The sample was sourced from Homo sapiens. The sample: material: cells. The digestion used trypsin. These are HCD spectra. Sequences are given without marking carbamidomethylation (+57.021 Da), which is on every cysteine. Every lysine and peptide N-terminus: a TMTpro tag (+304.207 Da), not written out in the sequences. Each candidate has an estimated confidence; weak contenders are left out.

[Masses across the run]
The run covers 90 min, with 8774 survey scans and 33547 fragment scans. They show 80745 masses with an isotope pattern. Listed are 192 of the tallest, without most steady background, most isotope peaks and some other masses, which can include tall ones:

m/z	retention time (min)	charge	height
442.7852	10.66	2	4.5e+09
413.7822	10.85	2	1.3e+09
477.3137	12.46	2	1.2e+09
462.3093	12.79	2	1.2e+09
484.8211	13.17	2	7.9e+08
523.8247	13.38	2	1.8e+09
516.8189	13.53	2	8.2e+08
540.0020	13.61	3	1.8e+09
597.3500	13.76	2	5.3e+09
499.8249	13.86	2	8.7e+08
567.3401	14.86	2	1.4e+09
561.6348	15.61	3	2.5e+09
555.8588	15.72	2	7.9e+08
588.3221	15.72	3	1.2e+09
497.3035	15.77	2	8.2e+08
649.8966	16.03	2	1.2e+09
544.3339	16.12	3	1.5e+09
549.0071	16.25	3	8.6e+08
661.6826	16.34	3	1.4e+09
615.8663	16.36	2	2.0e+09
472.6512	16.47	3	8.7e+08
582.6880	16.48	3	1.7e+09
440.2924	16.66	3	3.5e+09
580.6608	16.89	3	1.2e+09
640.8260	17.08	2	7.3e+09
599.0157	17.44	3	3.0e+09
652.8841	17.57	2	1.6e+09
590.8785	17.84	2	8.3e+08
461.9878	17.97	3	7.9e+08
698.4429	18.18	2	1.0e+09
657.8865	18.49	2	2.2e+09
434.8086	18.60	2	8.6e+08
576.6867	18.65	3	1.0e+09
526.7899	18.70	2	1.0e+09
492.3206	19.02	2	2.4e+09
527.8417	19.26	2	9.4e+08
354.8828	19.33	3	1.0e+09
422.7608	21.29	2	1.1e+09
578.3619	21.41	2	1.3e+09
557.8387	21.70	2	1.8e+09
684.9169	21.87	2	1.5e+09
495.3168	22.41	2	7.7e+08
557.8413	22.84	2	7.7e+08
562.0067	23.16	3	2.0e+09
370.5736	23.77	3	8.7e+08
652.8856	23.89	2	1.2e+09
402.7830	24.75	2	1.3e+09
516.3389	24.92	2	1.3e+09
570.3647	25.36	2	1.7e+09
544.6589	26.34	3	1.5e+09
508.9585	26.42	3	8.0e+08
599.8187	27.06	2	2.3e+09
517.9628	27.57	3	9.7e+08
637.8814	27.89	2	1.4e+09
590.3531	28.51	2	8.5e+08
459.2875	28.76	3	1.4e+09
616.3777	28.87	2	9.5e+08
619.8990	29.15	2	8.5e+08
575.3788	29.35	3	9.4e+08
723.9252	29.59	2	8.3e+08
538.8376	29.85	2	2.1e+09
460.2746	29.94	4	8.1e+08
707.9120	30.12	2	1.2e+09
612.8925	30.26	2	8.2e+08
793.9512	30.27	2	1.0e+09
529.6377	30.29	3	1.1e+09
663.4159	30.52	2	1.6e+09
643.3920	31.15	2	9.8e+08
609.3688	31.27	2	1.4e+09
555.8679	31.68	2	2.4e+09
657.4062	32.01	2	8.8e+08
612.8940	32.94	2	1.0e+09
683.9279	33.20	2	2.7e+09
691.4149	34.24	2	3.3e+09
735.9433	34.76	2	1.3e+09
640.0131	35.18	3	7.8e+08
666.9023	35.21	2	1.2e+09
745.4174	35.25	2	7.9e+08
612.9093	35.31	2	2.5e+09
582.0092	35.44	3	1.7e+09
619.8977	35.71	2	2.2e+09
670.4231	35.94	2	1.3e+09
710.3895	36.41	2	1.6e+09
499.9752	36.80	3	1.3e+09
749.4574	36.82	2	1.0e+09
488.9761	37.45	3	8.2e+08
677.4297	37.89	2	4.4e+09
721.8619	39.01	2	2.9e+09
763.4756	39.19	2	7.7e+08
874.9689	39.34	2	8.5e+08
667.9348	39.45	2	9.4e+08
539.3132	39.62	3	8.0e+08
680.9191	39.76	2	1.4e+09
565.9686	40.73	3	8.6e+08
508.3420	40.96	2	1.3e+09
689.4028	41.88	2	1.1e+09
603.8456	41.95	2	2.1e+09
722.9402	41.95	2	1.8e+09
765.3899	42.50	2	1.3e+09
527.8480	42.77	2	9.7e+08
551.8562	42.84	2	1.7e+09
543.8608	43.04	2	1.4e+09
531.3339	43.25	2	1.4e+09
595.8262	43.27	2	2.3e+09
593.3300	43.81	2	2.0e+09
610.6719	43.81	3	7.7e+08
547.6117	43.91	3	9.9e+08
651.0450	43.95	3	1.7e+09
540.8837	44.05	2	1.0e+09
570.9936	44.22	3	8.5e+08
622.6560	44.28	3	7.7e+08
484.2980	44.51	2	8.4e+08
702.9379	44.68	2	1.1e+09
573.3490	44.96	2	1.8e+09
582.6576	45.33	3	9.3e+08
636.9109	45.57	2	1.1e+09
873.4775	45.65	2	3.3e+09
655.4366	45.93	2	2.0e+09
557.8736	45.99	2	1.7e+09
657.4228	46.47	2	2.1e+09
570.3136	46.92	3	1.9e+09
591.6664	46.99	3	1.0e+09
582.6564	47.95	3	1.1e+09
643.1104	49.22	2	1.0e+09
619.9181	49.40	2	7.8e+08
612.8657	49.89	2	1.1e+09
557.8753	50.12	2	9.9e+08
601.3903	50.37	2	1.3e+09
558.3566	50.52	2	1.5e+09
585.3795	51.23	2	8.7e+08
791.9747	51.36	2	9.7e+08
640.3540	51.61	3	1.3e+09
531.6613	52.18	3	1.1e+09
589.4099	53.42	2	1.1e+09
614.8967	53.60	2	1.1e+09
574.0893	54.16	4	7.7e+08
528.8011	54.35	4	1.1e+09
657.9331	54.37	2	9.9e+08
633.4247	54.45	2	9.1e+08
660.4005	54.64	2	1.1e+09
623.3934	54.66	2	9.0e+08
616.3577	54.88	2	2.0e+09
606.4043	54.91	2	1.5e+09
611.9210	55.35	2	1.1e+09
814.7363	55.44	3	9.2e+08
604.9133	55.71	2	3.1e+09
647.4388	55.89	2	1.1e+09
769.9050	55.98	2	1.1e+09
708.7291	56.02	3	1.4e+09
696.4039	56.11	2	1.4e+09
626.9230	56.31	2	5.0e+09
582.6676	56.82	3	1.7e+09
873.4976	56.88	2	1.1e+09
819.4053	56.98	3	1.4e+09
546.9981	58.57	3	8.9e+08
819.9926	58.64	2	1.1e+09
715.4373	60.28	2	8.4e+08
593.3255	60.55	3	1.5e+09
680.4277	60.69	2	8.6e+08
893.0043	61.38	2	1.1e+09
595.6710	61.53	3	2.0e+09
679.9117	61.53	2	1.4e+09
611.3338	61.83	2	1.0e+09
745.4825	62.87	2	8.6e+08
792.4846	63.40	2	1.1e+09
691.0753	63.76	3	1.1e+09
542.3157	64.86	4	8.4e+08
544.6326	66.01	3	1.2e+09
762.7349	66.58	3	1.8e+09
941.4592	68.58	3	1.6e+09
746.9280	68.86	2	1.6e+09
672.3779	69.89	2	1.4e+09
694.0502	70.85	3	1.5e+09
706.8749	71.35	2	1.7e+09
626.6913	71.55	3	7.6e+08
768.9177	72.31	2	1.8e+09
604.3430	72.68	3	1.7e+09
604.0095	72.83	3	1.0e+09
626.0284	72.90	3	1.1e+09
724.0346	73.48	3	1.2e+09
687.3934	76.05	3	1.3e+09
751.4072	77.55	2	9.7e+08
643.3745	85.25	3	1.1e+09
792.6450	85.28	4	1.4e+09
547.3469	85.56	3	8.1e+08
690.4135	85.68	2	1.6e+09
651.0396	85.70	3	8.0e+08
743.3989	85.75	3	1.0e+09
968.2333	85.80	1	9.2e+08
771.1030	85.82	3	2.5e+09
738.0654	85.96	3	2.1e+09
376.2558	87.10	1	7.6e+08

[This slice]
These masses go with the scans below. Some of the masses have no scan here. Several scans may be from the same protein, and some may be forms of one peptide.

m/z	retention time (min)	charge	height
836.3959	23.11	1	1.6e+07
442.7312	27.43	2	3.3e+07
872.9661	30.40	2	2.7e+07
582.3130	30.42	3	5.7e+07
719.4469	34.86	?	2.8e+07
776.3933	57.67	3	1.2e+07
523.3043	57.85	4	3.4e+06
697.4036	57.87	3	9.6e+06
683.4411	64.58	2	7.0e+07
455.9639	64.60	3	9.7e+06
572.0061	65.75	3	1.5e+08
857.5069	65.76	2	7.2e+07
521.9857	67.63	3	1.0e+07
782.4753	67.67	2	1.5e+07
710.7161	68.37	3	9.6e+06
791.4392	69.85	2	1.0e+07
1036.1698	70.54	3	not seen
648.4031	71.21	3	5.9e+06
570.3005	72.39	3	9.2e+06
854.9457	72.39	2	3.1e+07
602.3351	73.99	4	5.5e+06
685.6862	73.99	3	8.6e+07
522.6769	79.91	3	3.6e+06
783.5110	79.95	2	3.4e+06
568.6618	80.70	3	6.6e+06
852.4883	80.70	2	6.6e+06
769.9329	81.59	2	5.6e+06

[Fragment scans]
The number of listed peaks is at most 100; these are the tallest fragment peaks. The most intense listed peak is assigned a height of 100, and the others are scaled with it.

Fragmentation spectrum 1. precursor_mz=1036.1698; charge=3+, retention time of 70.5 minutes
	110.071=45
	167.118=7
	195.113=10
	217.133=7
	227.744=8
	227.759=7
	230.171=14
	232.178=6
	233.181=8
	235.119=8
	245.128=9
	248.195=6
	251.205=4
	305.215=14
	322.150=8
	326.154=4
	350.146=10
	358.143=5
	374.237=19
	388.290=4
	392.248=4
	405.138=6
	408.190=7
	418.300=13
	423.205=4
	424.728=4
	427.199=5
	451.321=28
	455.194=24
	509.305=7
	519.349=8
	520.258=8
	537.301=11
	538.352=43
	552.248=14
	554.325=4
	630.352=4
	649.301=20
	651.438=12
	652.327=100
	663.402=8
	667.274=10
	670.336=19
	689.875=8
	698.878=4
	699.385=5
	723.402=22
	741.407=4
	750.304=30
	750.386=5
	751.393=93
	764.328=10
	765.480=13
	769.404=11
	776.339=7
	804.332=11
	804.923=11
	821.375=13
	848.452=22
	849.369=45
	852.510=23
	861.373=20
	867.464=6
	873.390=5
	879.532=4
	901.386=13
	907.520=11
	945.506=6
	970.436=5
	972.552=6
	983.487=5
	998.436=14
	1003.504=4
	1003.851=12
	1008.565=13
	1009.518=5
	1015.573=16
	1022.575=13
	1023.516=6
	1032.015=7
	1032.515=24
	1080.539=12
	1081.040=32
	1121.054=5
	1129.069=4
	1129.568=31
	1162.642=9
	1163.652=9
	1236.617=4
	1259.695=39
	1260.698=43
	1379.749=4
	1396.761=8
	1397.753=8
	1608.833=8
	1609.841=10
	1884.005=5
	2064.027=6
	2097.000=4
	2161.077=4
Shortlist: no reliable match

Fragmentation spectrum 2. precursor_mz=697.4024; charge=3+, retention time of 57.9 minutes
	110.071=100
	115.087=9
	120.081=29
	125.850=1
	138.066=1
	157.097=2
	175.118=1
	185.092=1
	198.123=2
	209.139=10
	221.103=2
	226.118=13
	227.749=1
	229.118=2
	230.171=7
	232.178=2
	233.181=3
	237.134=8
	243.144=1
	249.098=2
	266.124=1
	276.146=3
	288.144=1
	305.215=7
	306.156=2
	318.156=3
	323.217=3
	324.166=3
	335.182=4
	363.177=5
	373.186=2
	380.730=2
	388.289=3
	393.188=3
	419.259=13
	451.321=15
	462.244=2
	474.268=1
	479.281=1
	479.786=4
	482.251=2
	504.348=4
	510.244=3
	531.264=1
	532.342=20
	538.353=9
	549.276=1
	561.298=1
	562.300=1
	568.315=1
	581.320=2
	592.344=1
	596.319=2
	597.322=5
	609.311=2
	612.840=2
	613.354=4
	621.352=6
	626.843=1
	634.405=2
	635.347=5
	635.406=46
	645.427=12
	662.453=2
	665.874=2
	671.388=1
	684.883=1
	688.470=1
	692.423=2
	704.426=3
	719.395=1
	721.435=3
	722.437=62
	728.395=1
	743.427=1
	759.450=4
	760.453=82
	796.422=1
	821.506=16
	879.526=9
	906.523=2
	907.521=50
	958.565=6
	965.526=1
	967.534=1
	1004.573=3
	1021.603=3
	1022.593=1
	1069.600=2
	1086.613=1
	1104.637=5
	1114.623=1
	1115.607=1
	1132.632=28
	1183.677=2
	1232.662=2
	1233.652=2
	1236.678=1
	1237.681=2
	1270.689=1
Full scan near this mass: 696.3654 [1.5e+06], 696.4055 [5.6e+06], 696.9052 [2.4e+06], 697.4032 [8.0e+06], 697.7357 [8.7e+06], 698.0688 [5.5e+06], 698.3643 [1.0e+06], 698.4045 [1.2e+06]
Shortlist: {"NILDFPQHVSPSK": "firm, 99%"}
Peaks accounted for: 110.071 (immonium H) | 120.081 (immonium F) | 157.097 (int. SP-CO) | 185.092 (int. SP) | 198.123 (int. PQ-CO) | 209.139 (int. HV-CO) | 226.118 (int. PQ) | 229.118 (int. LD) | 237.134 (int. HV) | 266.124 (int. QH) | 305.215 (whole tag) | 306.156 (int. HVS-H2O) | 324.166 (int. HVS) | 363.177 (int. PQH) | 373.186 (int. FPQ) | 419.259 (b1) | 451.321 (y1) | 462.244 (int. PQHV) | 479.786 (y6++) | 504.348 (a2) | 510.244 (int. FPQH) | 532.342 (b2) | 538.353 (y2) | 549.276 (int. PQHVS) | 592.344 (y8++) | 635.347 (b8++) | 635.406 (y3) | 645.427 (b3) | 665.874 (y9++) | 684.883 (b9++) | 704.426 (y4-H2O) | 719.395 (b10-H2O++) | 722.437 (y4) | 728.395 (b10++) | 743.427 (b4-NH3) | 760.453 (b4) | 821.506 (y5) | 879.526 (a5) | 907.521 (b5) | 958.565 (y6) | 1004.573 (b6) | 1069.600 (y7-NH3) | 1086.613 (y7) | 1104.637 (a7) | 1114.623 (b7-H2O) | 1115.607 (b7-NH3) | 1132.632 (b7) | 1183.677 (y8)

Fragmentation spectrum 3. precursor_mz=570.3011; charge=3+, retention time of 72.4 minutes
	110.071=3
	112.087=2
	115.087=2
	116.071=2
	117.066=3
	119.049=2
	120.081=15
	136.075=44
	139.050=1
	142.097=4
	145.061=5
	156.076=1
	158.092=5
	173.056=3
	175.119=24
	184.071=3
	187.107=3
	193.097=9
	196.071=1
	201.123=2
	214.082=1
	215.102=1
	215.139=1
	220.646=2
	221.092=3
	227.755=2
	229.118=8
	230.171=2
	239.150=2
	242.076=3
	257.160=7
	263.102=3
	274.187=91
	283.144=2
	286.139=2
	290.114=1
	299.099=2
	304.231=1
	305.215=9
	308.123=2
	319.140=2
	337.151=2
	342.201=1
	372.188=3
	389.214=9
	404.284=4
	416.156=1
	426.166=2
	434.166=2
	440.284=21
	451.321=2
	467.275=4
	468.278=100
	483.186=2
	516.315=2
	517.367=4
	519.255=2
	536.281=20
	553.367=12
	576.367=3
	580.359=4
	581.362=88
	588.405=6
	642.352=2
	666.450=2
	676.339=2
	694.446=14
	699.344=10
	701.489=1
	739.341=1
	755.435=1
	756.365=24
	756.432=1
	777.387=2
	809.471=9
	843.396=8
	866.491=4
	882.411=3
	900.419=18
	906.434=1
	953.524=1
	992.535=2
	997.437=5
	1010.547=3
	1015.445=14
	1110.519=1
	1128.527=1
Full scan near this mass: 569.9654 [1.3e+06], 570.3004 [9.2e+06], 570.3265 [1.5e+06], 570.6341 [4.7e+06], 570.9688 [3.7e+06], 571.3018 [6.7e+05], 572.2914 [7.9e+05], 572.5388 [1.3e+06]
Shortlist: {"YILDGSGYFDVR": "firm, 99%"}
Peaks accounted for: 112.087 (immonium R-NH3) | 117.066 (int. GS-CO) | 120.081 (immonium F) | 136.075 (immonium Y) | 145.061 (int. GS) | 158.092 (y1-NH3) | 173.056 (int. DG) | 175.119 (y1) | 187.107 (int. DV-CO) | 193.097 (int. GY-CO) | 201.123 (int. LD-CO) | 215.102 (int. DV) | 221.092 (int. GY) | 229.118 (int. LD) | 257.160 (y2-NH3) | 263.102 (int. FD) | 274.187 (y2) | 286.139 (int. LDG) | 290.114 (int. SGY-H2O) | 305.215 (whole tag) | 308.123 (int. SGY) | 342.201 (int. ILD) | 372.188 (y3-NH3) | 389.214 (y3) | 426.166 (int. YFD) | 440.284 (a1) | 468.278 (b1) | 483.186 (int. GYFD) | 519.255 (y4-NH3) | 536.281 (y4) | 553.367 (a2) | 581.362 (b2) | 666.450 (a3) | 694.446 (b3) | 699.344 (y5) | 739.341 (y6-NH3) | 756.365 (y6) | 809.471 (b4) | 843.396 (y7) | 866.491 (b5) | 882.411 (y8-H2O) | 900.419 (y8) | 953.524 (b6) | 992.535 (b7-H2O) | 997.437 (y9-H2O) | 1010.547 (b7) | 1015.445 (y9) | 1110.519 (y10-H2O) | 1128.527 (y10)

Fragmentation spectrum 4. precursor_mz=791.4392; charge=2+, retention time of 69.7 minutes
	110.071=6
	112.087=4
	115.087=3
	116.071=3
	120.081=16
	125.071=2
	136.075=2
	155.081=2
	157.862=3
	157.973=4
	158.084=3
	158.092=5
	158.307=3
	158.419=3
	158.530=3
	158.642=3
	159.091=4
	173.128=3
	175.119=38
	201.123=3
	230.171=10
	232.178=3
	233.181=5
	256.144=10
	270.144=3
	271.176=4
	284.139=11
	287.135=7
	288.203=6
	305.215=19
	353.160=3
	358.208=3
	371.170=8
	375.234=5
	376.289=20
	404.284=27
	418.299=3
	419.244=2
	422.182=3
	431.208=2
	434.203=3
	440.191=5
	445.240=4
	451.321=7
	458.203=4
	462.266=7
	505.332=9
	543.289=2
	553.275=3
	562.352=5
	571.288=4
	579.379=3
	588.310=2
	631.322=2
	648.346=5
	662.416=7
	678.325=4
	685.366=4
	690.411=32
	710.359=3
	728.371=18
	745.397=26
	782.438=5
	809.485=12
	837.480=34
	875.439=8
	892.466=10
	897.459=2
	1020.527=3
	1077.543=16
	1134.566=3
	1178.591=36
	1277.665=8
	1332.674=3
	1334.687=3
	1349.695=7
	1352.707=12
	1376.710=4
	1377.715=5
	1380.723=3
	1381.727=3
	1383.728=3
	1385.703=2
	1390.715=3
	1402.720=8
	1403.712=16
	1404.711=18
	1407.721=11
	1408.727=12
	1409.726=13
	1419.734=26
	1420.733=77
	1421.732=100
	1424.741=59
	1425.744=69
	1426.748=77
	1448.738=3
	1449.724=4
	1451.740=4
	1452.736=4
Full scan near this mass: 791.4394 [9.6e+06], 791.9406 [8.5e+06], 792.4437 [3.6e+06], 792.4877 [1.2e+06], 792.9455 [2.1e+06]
Shortlist: {"VTGQFPWSSLR": "firm, 99%"}
Peaks accounted for: 112.087 (immonium R-NH3) | 120.081 (immonium F) | 158.092 (y1-NH3) | 159.091 (immonium W) | 175.119 (y1) | 271.176 (y2-NH3) | 287.135 (int. TGQ) | 288.203 (y2) | 305.215 (whole tag) | 353.160 (int. PWS-H2O) | 358.208 (y3-NH3) | 371.170 (int. PWS) | 375.234 (y3) | 376.289 (a1) | 404.284 (b1) | 431.208 (int. FPW) | 434.203 (int. TGQF) | 445.240 (y4-NH3) | 458.203 (int. PWSS) | 462.266 (y4) | 505.332 (b2) | 562.352 (b3) | 571.288 (int. PWSSL) | 631.322 (y5-NH3) | 648.346 (y5) | 662.416 (a4) | 690.411 (b4) | 728.371 (y6-NH3) | 745.397 (y6) | 782.438 (prec-H2O++) | 809.485 (a5) | 837.480 (b5) | 875.439 (y7-NH3) | 892.466 (y7) | 1020.527 (y8) | 1077.543 (y9) | 1178.591 (y10) | 1390.715 (b10-NH3)

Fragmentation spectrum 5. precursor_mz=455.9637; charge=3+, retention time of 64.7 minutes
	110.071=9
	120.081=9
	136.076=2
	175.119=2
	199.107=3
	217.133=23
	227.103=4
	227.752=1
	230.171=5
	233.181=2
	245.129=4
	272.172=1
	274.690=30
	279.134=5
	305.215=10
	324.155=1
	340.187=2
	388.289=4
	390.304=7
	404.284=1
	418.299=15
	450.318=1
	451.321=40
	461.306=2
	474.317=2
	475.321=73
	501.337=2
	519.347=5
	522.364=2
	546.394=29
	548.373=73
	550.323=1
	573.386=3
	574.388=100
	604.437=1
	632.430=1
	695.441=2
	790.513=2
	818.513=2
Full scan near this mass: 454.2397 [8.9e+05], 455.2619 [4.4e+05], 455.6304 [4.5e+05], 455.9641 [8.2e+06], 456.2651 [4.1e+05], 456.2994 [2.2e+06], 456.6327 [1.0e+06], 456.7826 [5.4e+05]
Shortlist: {"IGVPFPK": "firm, 99%"}
Peaks accounted for: 120.081 (immonium F) | 217.133 (int. PF-CO) | 245.129 (int. PF) | 274.690 (y2++) | 305.215 (whole tag) | 390.304 (a1) | 418.299 (b1) | 451.321 (y1) | 475.321 (b2) | 546.394 (a3) | 548.373 (y2) | 574.388 (b3) | 695.441 (y3) | 790.513 (a5) | 818.513 (b5)

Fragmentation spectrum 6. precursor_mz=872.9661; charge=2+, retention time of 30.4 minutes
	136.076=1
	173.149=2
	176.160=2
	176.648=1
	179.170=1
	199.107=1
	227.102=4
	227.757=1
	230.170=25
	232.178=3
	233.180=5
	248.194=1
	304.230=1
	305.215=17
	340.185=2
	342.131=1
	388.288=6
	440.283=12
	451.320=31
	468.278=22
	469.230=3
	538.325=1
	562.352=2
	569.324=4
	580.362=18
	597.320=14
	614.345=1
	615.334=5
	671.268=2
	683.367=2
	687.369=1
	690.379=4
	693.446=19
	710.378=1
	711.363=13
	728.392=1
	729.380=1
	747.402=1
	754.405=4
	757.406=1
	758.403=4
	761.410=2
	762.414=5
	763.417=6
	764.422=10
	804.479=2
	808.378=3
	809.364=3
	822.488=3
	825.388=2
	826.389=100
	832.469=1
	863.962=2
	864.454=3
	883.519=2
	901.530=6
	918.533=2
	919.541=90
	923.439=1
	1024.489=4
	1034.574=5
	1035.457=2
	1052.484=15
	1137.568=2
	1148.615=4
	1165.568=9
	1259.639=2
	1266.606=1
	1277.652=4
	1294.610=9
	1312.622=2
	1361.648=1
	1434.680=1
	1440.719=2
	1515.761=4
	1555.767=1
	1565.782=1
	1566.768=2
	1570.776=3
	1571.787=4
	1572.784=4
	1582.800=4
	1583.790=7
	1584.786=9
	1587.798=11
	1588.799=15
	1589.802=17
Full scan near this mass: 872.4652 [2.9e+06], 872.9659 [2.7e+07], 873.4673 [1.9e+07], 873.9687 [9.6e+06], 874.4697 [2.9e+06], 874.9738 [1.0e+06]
Shortlist: {"YENDPELEK": "firm, 99%"}
Peaks accounted for: 136.076 (immonium Y) | 199.107 (int. PE-CO) | 227.102 (int. PE) | 305.215 (whole tag) | 340.185 (int. PEL) | 342.131 (int. DPE) | 440.283 (a1) | 451.320 (y1) | 468.278 (b1) | 469.230 (int. PELE) | 562.352 (y2-H2O) | 569.324 (a2) | 580.362 (y2) | 597.320 (b2) | 683.367 (a3) | 693.446 (y3) | 711.363 (b3) | 804.479 (y4-H2O) | 808.378 (b4-H2O) | 809.364 (b4-NH3) | 822.488 (y4) | 826.389 (b4) | 863.962 (prec-H2O++) | 864.454 (prec-NH3++) | 901.530 (y5-H2O) | 919.541 (y5) | 923.439 (b5) | 1024.489 (a6) | 1034.574 (y6) | 1035.457 (b6-NH3) | 1052.484 (b6) | 1137.568 (a7) | 1148.615 (y7) | 1165.568 (b7) | 1259.639 (y8-H2O) | 1277.652 (y8) | 1294.610 (b8)

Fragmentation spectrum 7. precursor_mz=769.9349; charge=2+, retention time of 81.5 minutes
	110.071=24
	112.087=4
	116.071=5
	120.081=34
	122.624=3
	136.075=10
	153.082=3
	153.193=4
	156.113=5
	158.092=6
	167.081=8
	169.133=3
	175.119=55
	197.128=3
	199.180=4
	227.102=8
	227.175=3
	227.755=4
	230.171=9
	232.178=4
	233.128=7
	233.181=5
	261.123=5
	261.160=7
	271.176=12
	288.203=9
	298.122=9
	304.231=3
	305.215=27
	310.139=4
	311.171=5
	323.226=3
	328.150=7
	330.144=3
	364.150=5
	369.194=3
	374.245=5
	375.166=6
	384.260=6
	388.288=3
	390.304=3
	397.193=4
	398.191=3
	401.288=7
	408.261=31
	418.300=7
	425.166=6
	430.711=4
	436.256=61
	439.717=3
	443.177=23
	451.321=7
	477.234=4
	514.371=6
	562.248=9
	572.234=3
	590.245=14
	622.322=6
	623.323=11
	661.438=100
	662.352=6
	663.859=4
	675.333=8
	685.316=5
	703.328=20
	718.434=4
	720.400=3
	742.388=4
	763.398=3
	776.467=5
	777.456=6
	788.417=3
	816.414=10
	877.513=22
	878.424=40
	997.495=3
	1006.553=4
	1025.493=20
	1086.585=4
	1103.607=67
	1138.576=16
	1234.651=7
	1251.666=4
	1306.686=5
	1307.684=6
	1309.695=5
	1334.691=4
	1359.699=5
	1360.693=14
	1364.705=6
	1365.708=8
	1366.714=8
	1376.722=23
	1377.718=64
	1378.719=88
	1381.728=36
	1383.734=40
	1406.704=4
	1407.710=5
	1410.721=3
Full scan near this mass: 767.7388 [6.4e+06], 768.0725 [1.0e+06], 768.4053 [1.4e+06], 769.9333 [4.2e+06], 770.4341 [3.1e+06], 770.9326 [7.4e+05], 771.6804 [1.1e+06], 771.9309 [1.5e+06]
Shortlist: {"MPETDFLIIR": "firm, 99%"}
Peaks accounted for: 112.087 (immonium R-NH3) | 120.081 (immonium F) | 158.092 (y1-NH3) | 175.119 (y1) | 199.180 (int. LI-CO) | 227.102 (int. PE) | 227.175 (int. LI) | 261.160 (int. FL) | 271.176 (y2-NH3) | 288.203 (y2) | 305.215 (whole tag) | 310.139 (int. PET-H2O) | 328.150 (int. PET) | 364.150 (int. TDF) | 374.245 (int. FLI) | 384.260 (y3-NH3) | 401.288 (y3) | 408.261 (a1) | 436.256 (b1) | 443.177 (int. PETD) | 477.234 (int. TDFL) | 514.371 (y4) | 590.245 (int. PETDF) | 661.438 (y5) | 662.352 (b3) | 703.328 (int. PETDFL) | 763.398 (b4) | 776.467 (y6) | 877.513 (y7) | 878.424 (b5) | 997.495 (a6) | 1006.553 (y8) | 1025.493 (b6) | 1086.585 (y9-NH3) | 1103.607 (y9) | 1138.576 (b7) | 1251.666 (b8)

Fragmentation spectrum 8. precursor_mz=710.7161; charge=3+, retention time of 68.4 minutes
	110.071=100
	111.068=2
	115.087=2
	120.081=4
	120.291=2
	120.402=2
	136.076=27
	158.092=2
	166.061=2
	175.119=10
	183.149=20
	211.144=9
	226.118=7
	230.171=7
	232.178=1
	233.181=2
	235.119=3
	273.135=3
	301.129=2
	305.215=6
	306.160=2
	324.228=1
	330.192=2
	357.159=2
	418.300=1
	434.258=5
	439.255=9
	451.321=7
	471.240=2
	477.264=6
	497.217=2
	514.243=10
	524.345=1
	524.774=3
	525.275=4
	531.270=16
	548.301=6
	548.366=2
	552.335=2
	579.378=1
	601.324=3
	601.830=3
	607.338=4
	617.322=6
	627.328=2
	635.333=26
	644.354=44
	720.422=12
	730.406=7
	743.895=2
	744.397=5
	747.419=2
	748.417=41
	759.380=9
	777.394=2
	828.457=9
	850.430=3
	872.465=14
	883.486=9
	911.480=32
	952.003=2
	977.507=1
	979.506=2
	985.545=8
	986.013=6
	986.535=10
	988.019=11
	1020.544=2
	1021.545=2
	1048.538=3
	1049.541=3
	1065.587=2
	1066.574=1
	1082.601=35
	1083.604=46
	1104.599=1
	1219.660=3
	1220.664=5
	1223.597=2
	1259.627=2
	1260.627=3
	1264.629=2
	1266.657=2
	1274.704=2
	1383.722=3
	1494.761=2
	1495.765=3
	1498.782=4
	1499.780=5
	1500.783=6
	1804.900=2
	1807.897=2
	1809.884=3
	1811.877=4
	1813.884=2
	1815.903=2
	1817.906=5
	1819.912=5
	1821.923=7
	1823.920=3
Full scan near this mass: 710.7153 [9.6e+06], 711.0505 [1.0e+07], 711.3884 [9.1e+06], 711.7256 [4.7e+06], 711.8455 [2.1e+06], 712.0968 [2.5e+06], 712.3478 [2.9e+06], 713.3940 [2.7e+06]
Shortlist: {"ENSLYHPILDIPQMR": "firm, 99%"}
Peaks accounted for: 110.071 (immonium H) | 136.076 (immonium Y) | 158.092 (y1-NH3) | 175.119 (y1) | 183.149 (int. PI-CO) | 211.144 (int. PI) | 226.118 (int. PQ) | 235.119 (int. HP) | 273.135 (int. YH-CO) | 301.129 (int. YH) | 305.215 (whole tag) | 306.160 (y2) | 324.228 (int. PIL) | 357.159 (int. PQM) | 434.258 (b1) | 439.255 (int. PILD) | 514.243 (y4-NH3) | 524.774 (b6++) | 525.275 (b6++ 13C) | 531.270 (y4) | 548.301 (b2) | 552.335 (int. PILDI) | 601.324 (y10-H2O++) | 601.830 (y10-H2O++ 13C) | 607.338 (a3) | 617.322 (b3-H2O) | 627.328 (y5-NH3) | 635.333 (b3) | 644.354 (y5) | 720.422 (a4) | 730.406 (b4-H2O) | 743.895 (b10++) | 748.417 (b4) | 759.380 (y6) | 872.465 (y7) | 883.486 (a5) | 911.480 (b5) | 985.545 (y8) | 1020.544 (a6) | 1021.545 (a6 13C) | 1048.538 (b6) | 1049.541 (b6 13C) | 1082.601 (y9) | 1083.604 (y9 13C) | 1219.660 (y10) | 1220.664 (y10 13C)

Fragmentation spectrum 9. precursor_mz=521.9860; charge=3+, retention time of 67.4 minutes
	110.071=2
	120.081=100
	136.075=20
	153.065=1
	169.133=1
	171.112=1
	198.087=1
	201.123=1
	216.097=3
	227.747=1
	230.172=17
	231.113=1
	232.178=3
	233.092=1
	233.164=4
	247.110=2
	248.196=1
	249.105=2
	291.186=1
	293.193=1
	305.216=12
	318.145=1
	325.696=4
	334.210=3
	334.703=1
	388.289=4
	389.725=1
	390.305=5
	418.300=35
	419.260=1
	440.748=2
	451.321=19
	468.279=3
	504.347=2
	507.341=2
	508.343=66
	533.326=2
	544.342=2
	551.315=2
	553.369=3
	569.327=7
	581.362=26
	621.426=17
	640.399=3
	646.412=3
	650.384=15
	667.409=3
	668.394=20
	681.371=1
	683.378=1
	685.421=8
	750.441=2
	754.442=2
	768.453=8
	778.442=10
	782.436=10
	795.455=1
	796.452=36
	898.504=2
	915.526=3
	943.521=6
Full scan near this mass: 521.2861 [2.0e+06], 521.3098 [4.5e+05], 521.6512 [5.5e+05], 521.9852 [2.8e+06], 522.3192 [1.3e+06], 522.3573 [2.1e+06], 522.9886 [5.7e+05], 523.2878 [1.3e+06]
Shortlist: {"LYSQFLGK": "firm, 99%"}
Peaks accounted for: 120.081 (immonium F) | 136.075 (immonium Y) | 171.112 (int. LG) | 198.087 (int. SQ-H2O) | 216.097 (int. SQ) | 305.216 (whole tag) | 390.305 (a1) | 418.300 (b1) | 451.321 (y1) | 508.343 (y2) | 553.369 (a2) | 581.362 (b2) | 621.426 (y3) | 640.399 (a3) | 650.384 (b3-H2O) | 668.394 (b3) | 768.453 (a4) | 778.442 (b4-H2O) | 796.452 (b4) | 915.526 (a5) | 943.521 (b5)

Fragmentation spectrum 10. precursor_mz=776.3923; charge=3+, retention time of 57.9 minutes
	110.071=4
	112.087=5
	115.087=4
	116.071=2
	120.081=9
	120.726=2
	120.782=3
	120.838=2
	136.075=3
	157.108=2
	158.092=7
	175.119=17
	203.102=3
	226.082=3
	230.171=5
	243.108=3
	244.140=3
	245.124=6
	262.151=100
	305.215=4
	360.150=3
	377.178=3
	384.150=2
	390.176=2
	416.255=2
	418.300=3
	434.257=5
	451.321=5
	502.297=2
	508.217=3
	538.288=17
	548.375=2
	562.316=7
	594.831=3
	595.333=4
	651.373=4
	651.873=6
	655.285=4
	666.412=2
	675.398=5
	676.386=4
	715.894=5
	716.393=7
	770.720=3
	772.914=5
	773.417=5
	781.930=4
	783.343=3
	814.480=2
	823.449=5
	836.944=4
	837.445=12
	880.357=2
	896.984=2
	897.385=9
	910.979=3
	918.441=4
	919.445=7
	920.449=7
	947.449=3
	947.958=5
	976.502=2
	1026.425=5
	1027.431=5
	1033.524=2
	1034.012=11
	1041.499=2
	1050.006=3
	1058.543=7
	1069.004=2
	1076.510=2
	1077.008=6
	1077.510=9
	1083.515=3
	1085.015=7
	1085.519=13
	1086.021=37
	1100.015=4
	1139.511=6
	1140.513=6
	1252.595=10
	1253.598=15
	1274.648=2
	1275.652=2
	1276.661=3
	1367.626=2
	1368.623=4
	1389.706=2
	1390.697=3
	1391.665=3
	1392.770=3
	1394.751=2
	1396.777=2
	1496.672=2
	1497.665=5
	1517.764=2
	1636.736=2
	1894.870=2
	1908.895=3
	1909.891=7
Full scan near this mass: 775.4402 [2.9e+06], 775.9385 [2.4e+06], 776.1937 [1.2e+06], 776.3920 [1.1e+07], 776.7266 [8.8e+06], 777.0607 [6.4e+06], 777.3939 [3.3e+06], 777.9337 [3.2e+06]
Shortlist: {"EQIREDILENQFMDSR": "firm, 99%"}
Peaks accounted for: 112.087 (immonium R-NH3) | 120.081 (immonium F) | 157.108 (y1-H2O) | 158.092 (y1-NH3) | 175.119 (y1) | 243.108 (int. NQ) | 244.140 (y2-H2O) | 245.124 (y2-NH3) | 262.151 (y2) | 305.215 (whole tag) | 360.150 (y3-NH3) | 377.178 (y3) | 390.176 (int. NQF) | 416.255 (b4++) | 434.257 (b1) | 508.217 (y4) | 538.288 (b6++) | 562.316 (b2) | 594.831 (b7++) | 595.333 (b7++ 13C) | 651.373 (b8++) | 651.873 (b8++ 13C) | 655.285 (y5) | 675.398 (b3) | 715.894 (b9++) | 716.393 (b9++ 13C) | 770.720 (prec-NH3+++) | 772.914 (b10++) | 773.417 (b10++ 13C) | 783.343 (y6) | 814.480 (b4-NH3) | 836.944 (b11++) | 880.357 (y7-NH3) | 897.385 (y7) | 947.449 (y15++) | 947.958 (y15++ 13C) | 1026.425 (y8) | 1027.431 (y8 13C) | 1058.543 (b6-NH3) | 1139.511 (y9) | 1140.513 (y9 13C) | 1252.595 (y10) | 1253.598 (y10 13C) | 1367.626 (y11) | 1496.672 (y12)

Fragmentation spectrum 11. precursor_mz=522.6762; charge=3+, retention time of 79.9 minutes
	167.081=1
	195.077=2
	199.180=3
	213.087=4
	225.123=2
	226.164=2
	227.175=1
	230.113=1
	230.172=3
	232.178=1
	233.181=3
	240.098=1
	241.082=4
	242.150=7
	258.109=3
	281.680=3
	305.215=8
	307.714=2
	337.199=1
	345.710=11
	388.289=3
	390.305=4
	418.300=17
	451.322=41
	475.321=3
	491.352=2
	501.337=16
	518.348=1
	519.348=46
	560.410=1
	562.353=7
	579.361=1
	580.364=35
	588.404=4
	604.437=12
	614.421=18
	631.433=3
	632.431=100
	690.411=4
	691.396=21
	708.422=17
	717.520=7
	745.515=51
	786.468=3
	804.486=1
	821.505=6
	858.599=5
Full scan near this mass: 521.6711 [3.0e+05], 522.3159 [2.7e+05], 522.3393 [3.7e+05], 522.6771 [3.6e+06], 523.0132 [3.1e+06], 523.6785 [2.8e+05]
Shortlist: {"LTLILQEK": "firm, 99%"}
Peaks accounted for: 199.180 (int. LI-CO) | 226.164 (y1++) | 227.175 (int. LI) | 230.113 (int. QE-CO) | 240.098 (int. QE-H2O) | 242.150 (int. LQ) | 258.109 (int. QE) | 281.680 (y2-H2O++) | 305.215 (whole tag) | 345.710 (y3-H2O++) | 390.305 (a1) | 418.300 (b1) | 451.322 (y1) | 491.352 (a2) | 501.337 (b2-H2O) | 519.348 (b2) | 562.353 (y2-H2O) | 580.364 (y2) | 604.437 (a3) | 614.421 (b3-H2O) | 632.431 (b3) | 690.411 (y3-H2O) | 691.396 (y3-NH3) | 708.422 (y3) | 717.520 (a4) | 745.515 (b4) | 804.486 (y4-NH3) | 821.505 (y4) | 858.599 (b5)

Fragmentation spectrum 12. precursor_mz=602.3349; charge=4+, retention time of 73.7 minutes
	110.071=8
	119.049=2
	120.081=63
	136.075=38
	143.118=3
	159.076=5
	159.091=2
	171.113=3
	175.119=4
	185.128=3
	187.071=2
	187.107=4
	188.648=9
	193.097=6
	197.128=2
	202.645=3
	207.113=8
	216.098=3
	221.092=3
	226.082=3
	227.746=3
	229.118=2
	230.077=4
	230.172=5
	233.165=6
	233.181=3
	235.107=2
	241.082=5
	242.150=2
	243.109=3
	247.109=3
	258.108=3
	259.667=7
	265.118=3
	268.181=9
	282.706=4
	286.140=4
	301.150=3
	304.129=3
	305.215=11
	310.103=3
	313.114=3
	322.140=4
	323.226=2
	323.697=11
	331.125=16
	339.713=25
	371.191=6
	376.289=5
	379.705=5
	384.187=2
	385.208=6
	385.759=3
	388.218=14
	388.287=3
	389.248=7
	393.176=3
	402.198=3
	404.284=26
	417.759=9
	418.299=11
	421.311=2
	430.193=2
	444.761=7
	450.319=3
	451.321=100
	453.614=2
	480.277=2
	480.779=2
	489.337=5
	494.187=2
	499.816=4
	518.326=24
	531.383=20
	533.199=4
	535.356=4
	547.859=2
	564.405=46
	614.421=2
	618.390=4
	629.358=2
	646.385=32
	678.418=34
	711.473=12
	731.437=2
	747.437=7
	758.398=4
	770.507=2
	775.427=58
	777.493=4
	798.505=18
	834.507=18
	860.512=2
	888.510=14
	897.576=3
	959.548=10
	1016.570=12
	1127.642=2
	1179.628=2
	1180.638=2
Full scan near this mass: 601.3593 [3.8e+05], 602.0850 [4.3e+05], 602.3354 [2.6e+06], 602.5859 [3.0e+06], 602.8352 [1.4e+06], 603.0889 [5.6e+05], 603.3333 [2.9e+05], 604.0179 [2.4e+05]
Shortlist: {"VNQELAGYTGGDVSFIK": "firm, 99%"}
Peaks accounted for: 120.081 (immonium F) | 136.075 (immonium Y) | 159.076 (int. TG) | 185.128 (int. LA) | 187.107 (int. VS) | 193.097 (int. GY-CO) | 207.113 (int. SF-CO) | 216.098 (int. TGG) | 221.092 (int. GY) | 230.077 (int. GGD) | 235.107 (int. SF) | 242.150 (int. LAG) | 243.109 (int. NQ) | 247.109 (int. YT-H2O) | 258.108 (int. QE) | 265.118 (int. YT) | 282.706 (y2++) | 304.129 (int. GYT-H2O) | 305.215 (whole tag) | 322.140 (int. GYT) | 331.125 (int. TGGD) | 371.191 (int. QEL) | 376.289 (a1) | 393.176 (int. AGYT) | 404.284 (b1) | 451.321 (y1) | 518.326 (b2) | 564.405 (y2) | 618.390 (a3) | 629.358 (b3-NH3) | 646.385 (b3) | 711.473 (y3) | 747.437 (a4) | 758.398 (b4-NH3) | 775.427 (b4) | 798.505 (y4) | 860.512 (a5) | 888.510 (b5) | 897.576 (y5) | 959.548 (b6) | 1016.570 (b7) | 1179.628 (b8) | 1180.638 (b8 13C)

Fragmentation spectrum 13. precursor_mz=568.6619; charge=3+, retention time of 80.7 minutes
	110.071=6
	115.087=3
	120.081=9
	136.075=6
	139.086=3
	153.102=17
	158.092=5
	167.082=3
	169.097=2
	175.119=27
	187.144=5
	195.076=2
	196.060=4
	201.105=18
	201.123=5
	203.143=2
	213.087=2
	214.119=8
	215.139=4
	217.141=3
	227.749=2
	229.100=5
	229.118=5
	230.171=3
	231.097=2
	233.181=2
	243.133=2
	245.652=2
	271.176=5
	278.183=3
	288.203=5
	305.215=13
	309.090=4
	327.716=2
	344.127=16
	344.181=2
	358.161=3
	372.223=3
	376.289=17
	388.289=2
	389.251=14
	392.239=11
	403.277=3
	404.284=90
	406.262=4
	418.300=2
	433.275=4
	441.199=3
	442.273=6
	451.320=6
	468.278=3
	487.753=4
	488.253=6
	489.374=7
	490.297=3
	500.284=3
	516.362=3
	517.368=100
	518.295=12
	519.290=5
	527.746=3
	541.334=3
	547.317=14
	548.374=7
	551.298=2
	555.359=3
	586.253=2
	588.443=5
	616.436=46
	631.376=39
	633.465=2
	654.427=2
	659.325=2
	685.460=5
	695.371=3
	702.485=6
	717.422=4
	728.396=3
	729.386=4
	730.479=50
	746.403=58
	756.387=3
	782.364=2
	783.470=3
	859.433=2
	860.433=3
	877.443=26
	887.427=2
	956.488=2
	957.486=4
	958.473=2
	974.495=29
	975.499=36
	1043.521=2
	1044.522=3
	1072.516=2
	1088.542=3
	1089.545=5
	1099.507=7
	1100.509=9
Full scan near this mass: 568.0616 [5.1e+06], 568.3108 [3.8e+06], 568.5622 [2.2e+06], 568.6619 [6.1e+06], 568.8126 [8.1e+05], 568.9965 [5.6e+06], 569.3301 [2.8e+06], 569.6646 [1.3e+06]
Shortlist: {"VIVNPMDLETIR": "firm, 99%"}
Peaks accounted for: 158.092 (y1-NH3) | 175.119 (y1) | 187.144 (int. TI-CO) | 201.105 (int. PM-CO) | 201.123 (int. DL-CO) | 213.087 (int. ET-H2O) | 214.119 (int. VN) | 215.139 (int. TI) | 229.100 (int. PM) | 229.118 (int. DL) | 231.097 (int. ET) | 243.133 (int. LE) | 271.176 (y2-NH3) | 288.203 (y2) | 305.215 (whole tag) | 344.127 (int. PMD) | 344.181 (int. LET) | 358.161 (int. DLE) | 372.223 (y3-NH3) | 376.289 (a1) | 389.251 (y3) | 404.284 (b1) | 487.753 (y8++) | 489.374 (a2) | 500.284 (y4-H2O) | 517.368 (b2) | 518.295 (y4) | 586.253 (int. PMDLE) | 588.443 (a3) | 616.436 (b3) | 631.376 (y5) | 702.485 (a4) | 728.396 (y6-H2O) | 730.479 (b4) | 746.403 (y6) | 859.433 (y7-H2O) | 877.443 (y7) | 956.488 (y8-H2O) | 974.495 (y8) | 975.499 (y8 13C) | 1088.542 (y9)

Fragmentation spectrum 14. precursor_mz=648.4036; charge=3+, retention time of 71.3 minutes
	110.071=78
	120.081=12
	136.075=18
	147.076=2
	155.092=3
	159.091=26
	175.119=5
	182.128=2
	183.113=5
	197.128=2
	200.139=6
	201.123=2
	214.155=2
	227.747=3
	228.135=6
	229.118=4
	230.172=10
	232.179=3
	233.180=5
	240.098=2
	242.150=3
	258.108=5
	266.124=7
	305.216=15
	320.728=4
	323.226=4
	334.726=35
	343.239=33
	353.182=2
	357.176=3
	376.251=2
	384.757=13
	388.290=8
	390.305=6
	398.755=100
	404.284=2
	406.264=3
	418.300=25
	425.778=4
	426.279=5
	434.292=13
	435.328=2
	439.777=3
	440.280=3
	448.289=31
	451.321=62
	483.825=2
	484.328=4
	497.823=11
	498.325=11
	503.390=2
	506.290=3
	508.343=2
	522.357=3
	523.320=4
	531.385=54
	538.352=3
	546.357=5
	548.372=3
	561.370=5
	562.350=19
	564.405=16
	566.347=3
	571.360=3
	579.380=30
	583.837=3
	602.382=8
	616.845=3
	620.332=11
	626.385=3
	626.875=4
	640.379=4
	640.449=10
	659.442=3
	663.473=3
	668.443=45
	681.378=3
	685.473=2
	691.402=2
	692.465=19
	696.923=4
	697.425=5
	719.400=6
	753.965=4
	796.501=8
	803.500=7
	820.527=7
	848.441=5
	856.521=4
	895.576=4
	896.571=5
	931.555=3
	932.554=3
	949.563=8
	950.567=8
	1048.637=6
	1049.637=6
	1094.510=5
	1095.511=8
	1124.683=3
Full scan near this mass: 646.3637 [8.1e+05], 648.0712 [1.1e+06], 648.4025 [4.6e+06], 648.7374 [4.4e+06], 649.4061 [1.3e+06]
Shortlist: {"LLHQVVEQLQK": "firm, 99%"}
Peaks accounted for: 110.071 (immonium H) | 200.139 (int. QV-CO) | 201.123 (int. VE-CO) | 214.155 (int. QL-CO) | 228.135 (int. QV) | 229.118 (int. VE) | 240.098 (int. EQ-H2O) | 242.150 (int. QL) | 258.108 (int. EQ) | 266.124 (int. HQ) | 305.216 (whole tag) | 334.726 (b3++) | 357.176 (int. VEQ) | 390.305 (a1) | 398.755 (b4++) | 418.300 (b1) | 434.292 (y1-NH3) | 439.777 (b5-NH3++) | 448.289 (b5++) | 451.321 (y1) | 497.823 (b6++) | 498.325 (b6++ 13C) | 503.390 (a2) | 531.385 (b2) | 561.370 (y2-H2O) | 562.350 (b7++) | 579.380 (y2) | 640.449 (a3) | 668.443 (b3) | 692.465 (y3) | 796.501 (b4) | 803.500 (y4-NH3) | 820.527 (y4) | 895.576 (b5) | 931.555 (y5-H2O) | 949.563 (y5) | 950.567 (y5 13C) | 1048.637 (y6) | 1049.637 (y6 13C)
Likely co-fragmented peptide: SNNVEMDWVLK/3 at m/z 648.36, with 506.290 (b2) | 564.405 (y2) | 620.332 (b3) | 663.473 (y3) | 719.400 (b4) | 848.441 (b5) | 1094.510 (b7)

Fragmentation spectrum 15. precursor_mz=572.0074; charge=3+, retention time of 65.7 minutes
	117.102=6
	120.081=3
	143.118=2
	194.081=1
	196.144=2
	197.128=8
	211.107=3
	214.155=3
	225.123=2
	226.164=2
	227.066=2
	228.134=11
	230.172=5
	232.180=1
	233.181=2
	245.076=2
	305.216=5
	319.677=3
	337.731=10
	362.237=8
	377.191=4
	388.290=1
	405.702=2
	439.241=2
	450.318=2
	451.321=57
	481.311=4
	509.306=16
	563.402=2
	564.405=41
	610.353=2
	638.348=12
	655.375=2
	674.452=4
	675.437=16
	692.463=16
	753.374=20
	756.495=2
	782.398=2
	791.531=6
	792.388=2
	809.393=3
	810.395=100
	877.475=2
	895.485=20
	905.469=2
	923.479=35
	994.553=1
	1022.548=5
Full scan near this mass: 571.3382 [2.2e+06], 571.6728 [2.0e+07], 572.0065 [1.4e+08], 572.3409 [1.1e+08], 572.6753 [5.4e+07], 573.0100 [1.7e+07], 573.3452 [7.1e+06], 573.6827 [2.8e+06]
Shortlist: {"GFEDGIVQLK": "firm, 99%"}
Peaks accounted for: 120.081 (immonium F) | 226.164 (y1++) | 227.066 (int. ED-H2O) | 228.134 (int. VQ) | 245.076 (int. ED) | 305.216 (whole tag) | 362.237 (b1) | 451.321 (y1) | 481.311 (a2) | 509.306 (b2) | 564.405 (y2) | 610.353 (a3) | 638.348 (b3) | 674.452 (y3-H2O) | 675.437 (y3-NH3) | 692.463 (y3) | 753.374 (b4) | 782.398 (a5) | 791.531 (y4) | 792.388 (b5-H2O) | 810.395 (b5) | 895.485 (a6) | 905.469 (b6-H2O) | 923.479 (b6) | 994.553 (a7) | 1022.548 (b7)

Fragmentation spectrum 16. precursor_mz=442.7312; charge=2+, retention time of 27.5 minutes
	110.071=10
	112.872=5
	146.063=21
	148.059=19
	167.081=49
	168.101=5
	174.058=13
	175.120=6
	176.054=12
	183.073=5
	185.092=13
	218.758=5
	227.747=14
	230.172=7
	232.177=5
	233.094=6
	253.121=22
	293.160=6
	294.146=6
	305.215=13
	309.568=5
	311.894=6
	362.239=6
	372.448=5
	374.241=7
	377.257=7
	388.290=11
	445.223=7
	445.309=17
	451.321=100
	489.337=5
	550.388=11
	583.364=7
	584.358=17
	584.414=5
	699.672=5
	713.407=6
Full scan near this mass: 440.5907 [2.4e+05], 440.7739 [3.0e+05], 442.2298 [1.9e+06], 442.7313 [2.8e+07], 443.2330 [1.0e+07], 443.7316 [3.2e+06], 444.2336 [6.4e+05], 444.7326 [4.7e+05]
Shortlist: unassigned

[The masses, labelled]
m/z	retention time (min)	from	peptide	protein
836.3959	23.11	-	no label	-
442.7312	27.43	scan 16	no label	-
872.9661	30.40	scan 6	YENDPELEK	ADI1
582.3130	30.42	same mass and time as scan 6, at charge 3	YENDPELEK	ADI1
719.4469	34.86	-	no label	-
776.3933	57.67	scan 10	EQIREDILENQFMDSR	GSTM2
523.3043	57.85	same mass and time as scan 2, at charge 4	NILDFPQHVSPSK	THOP1
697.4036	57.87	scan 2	NILDFPQHVSPSK	THOP1
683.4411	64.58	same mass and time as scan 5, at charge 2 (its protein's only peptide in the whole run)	IGVPFPK	MOB1A (or a close relative) (rests on one peptide)
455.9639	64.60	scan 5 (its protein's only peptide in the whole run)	IGVPFPK	MOB1A (or a close relative) (rests on one peptide)
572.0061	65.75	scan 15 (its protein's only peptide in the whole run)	GFEDGIVQLK	NFU1 (rests on one peptide)
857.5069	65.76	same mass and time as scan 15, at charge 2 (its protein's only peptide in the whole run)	GFEDGIVQLK	NFU1 (rests on one peptide)
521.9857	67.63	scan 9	LYSQFLGK	GSTM2
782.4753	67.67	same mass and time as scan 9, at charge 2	LYSQFLGK	GSTM2
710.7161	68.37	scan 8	ENSLYHPILDIPQMR	RALGAPA1
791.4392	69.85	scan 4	VTGQFPWSSLR	SAMM50
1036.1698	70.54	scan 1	no label	-
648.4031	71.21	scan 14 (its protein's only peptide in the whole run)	LLHQVVEQLQK	POLB (rests on one peptide)
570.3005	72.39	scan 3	YILDGSGYFDVR	ADI1
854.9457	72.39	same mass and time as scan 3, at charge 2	YILDGSGYFDVR	ADI1
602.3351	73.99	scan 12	VNQELAGYTGGDVSFIK	SAMM50
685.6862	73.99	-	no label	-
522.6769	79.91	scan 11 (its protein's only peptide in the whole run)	LTLILQEK	BTG3 (rests on one peptide)
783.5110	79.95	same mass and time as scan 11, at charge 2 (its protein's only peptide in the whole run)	LTLILQEK	BTG3 (rests on one peptide)
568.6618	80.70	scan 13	VIVNPMDLETIR	TAF1
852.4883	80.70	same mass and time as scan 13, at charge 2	VIVNPMDLETIR	TAF1
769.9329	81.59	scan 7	MPETDFLIIR	TAF1 (or a close relative)

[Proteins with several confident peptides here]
- Scans 3 and 6: 2 peptides of Acireductone dioxygenase (ADI1, Q9BV57). These scans cover residues 46-54 and 97-108 of its 179 residues.
- Scans 4 and 12: 2 peptides of Sorting and assembly machinery component 50 homolog (SAMM50, Q9Y512). These scans cover residues 195-205 and 281-297 of its 469 residues.
- Scans 7 and 13: 2 peptides of Transcription initiation factor TFIID subunit 1 (TAF1, P21675). These scans cover residues 778-787 and 1564-1575 of its 1893 residues. 1 of the peptides could also come from a close relative.
- Scans 9 and 10: 2 peptides of Glutathione S-transferase Mu 2 (GSTM2, P28161). These scans cover residues 93-108 and 137-144 of its 218 residues.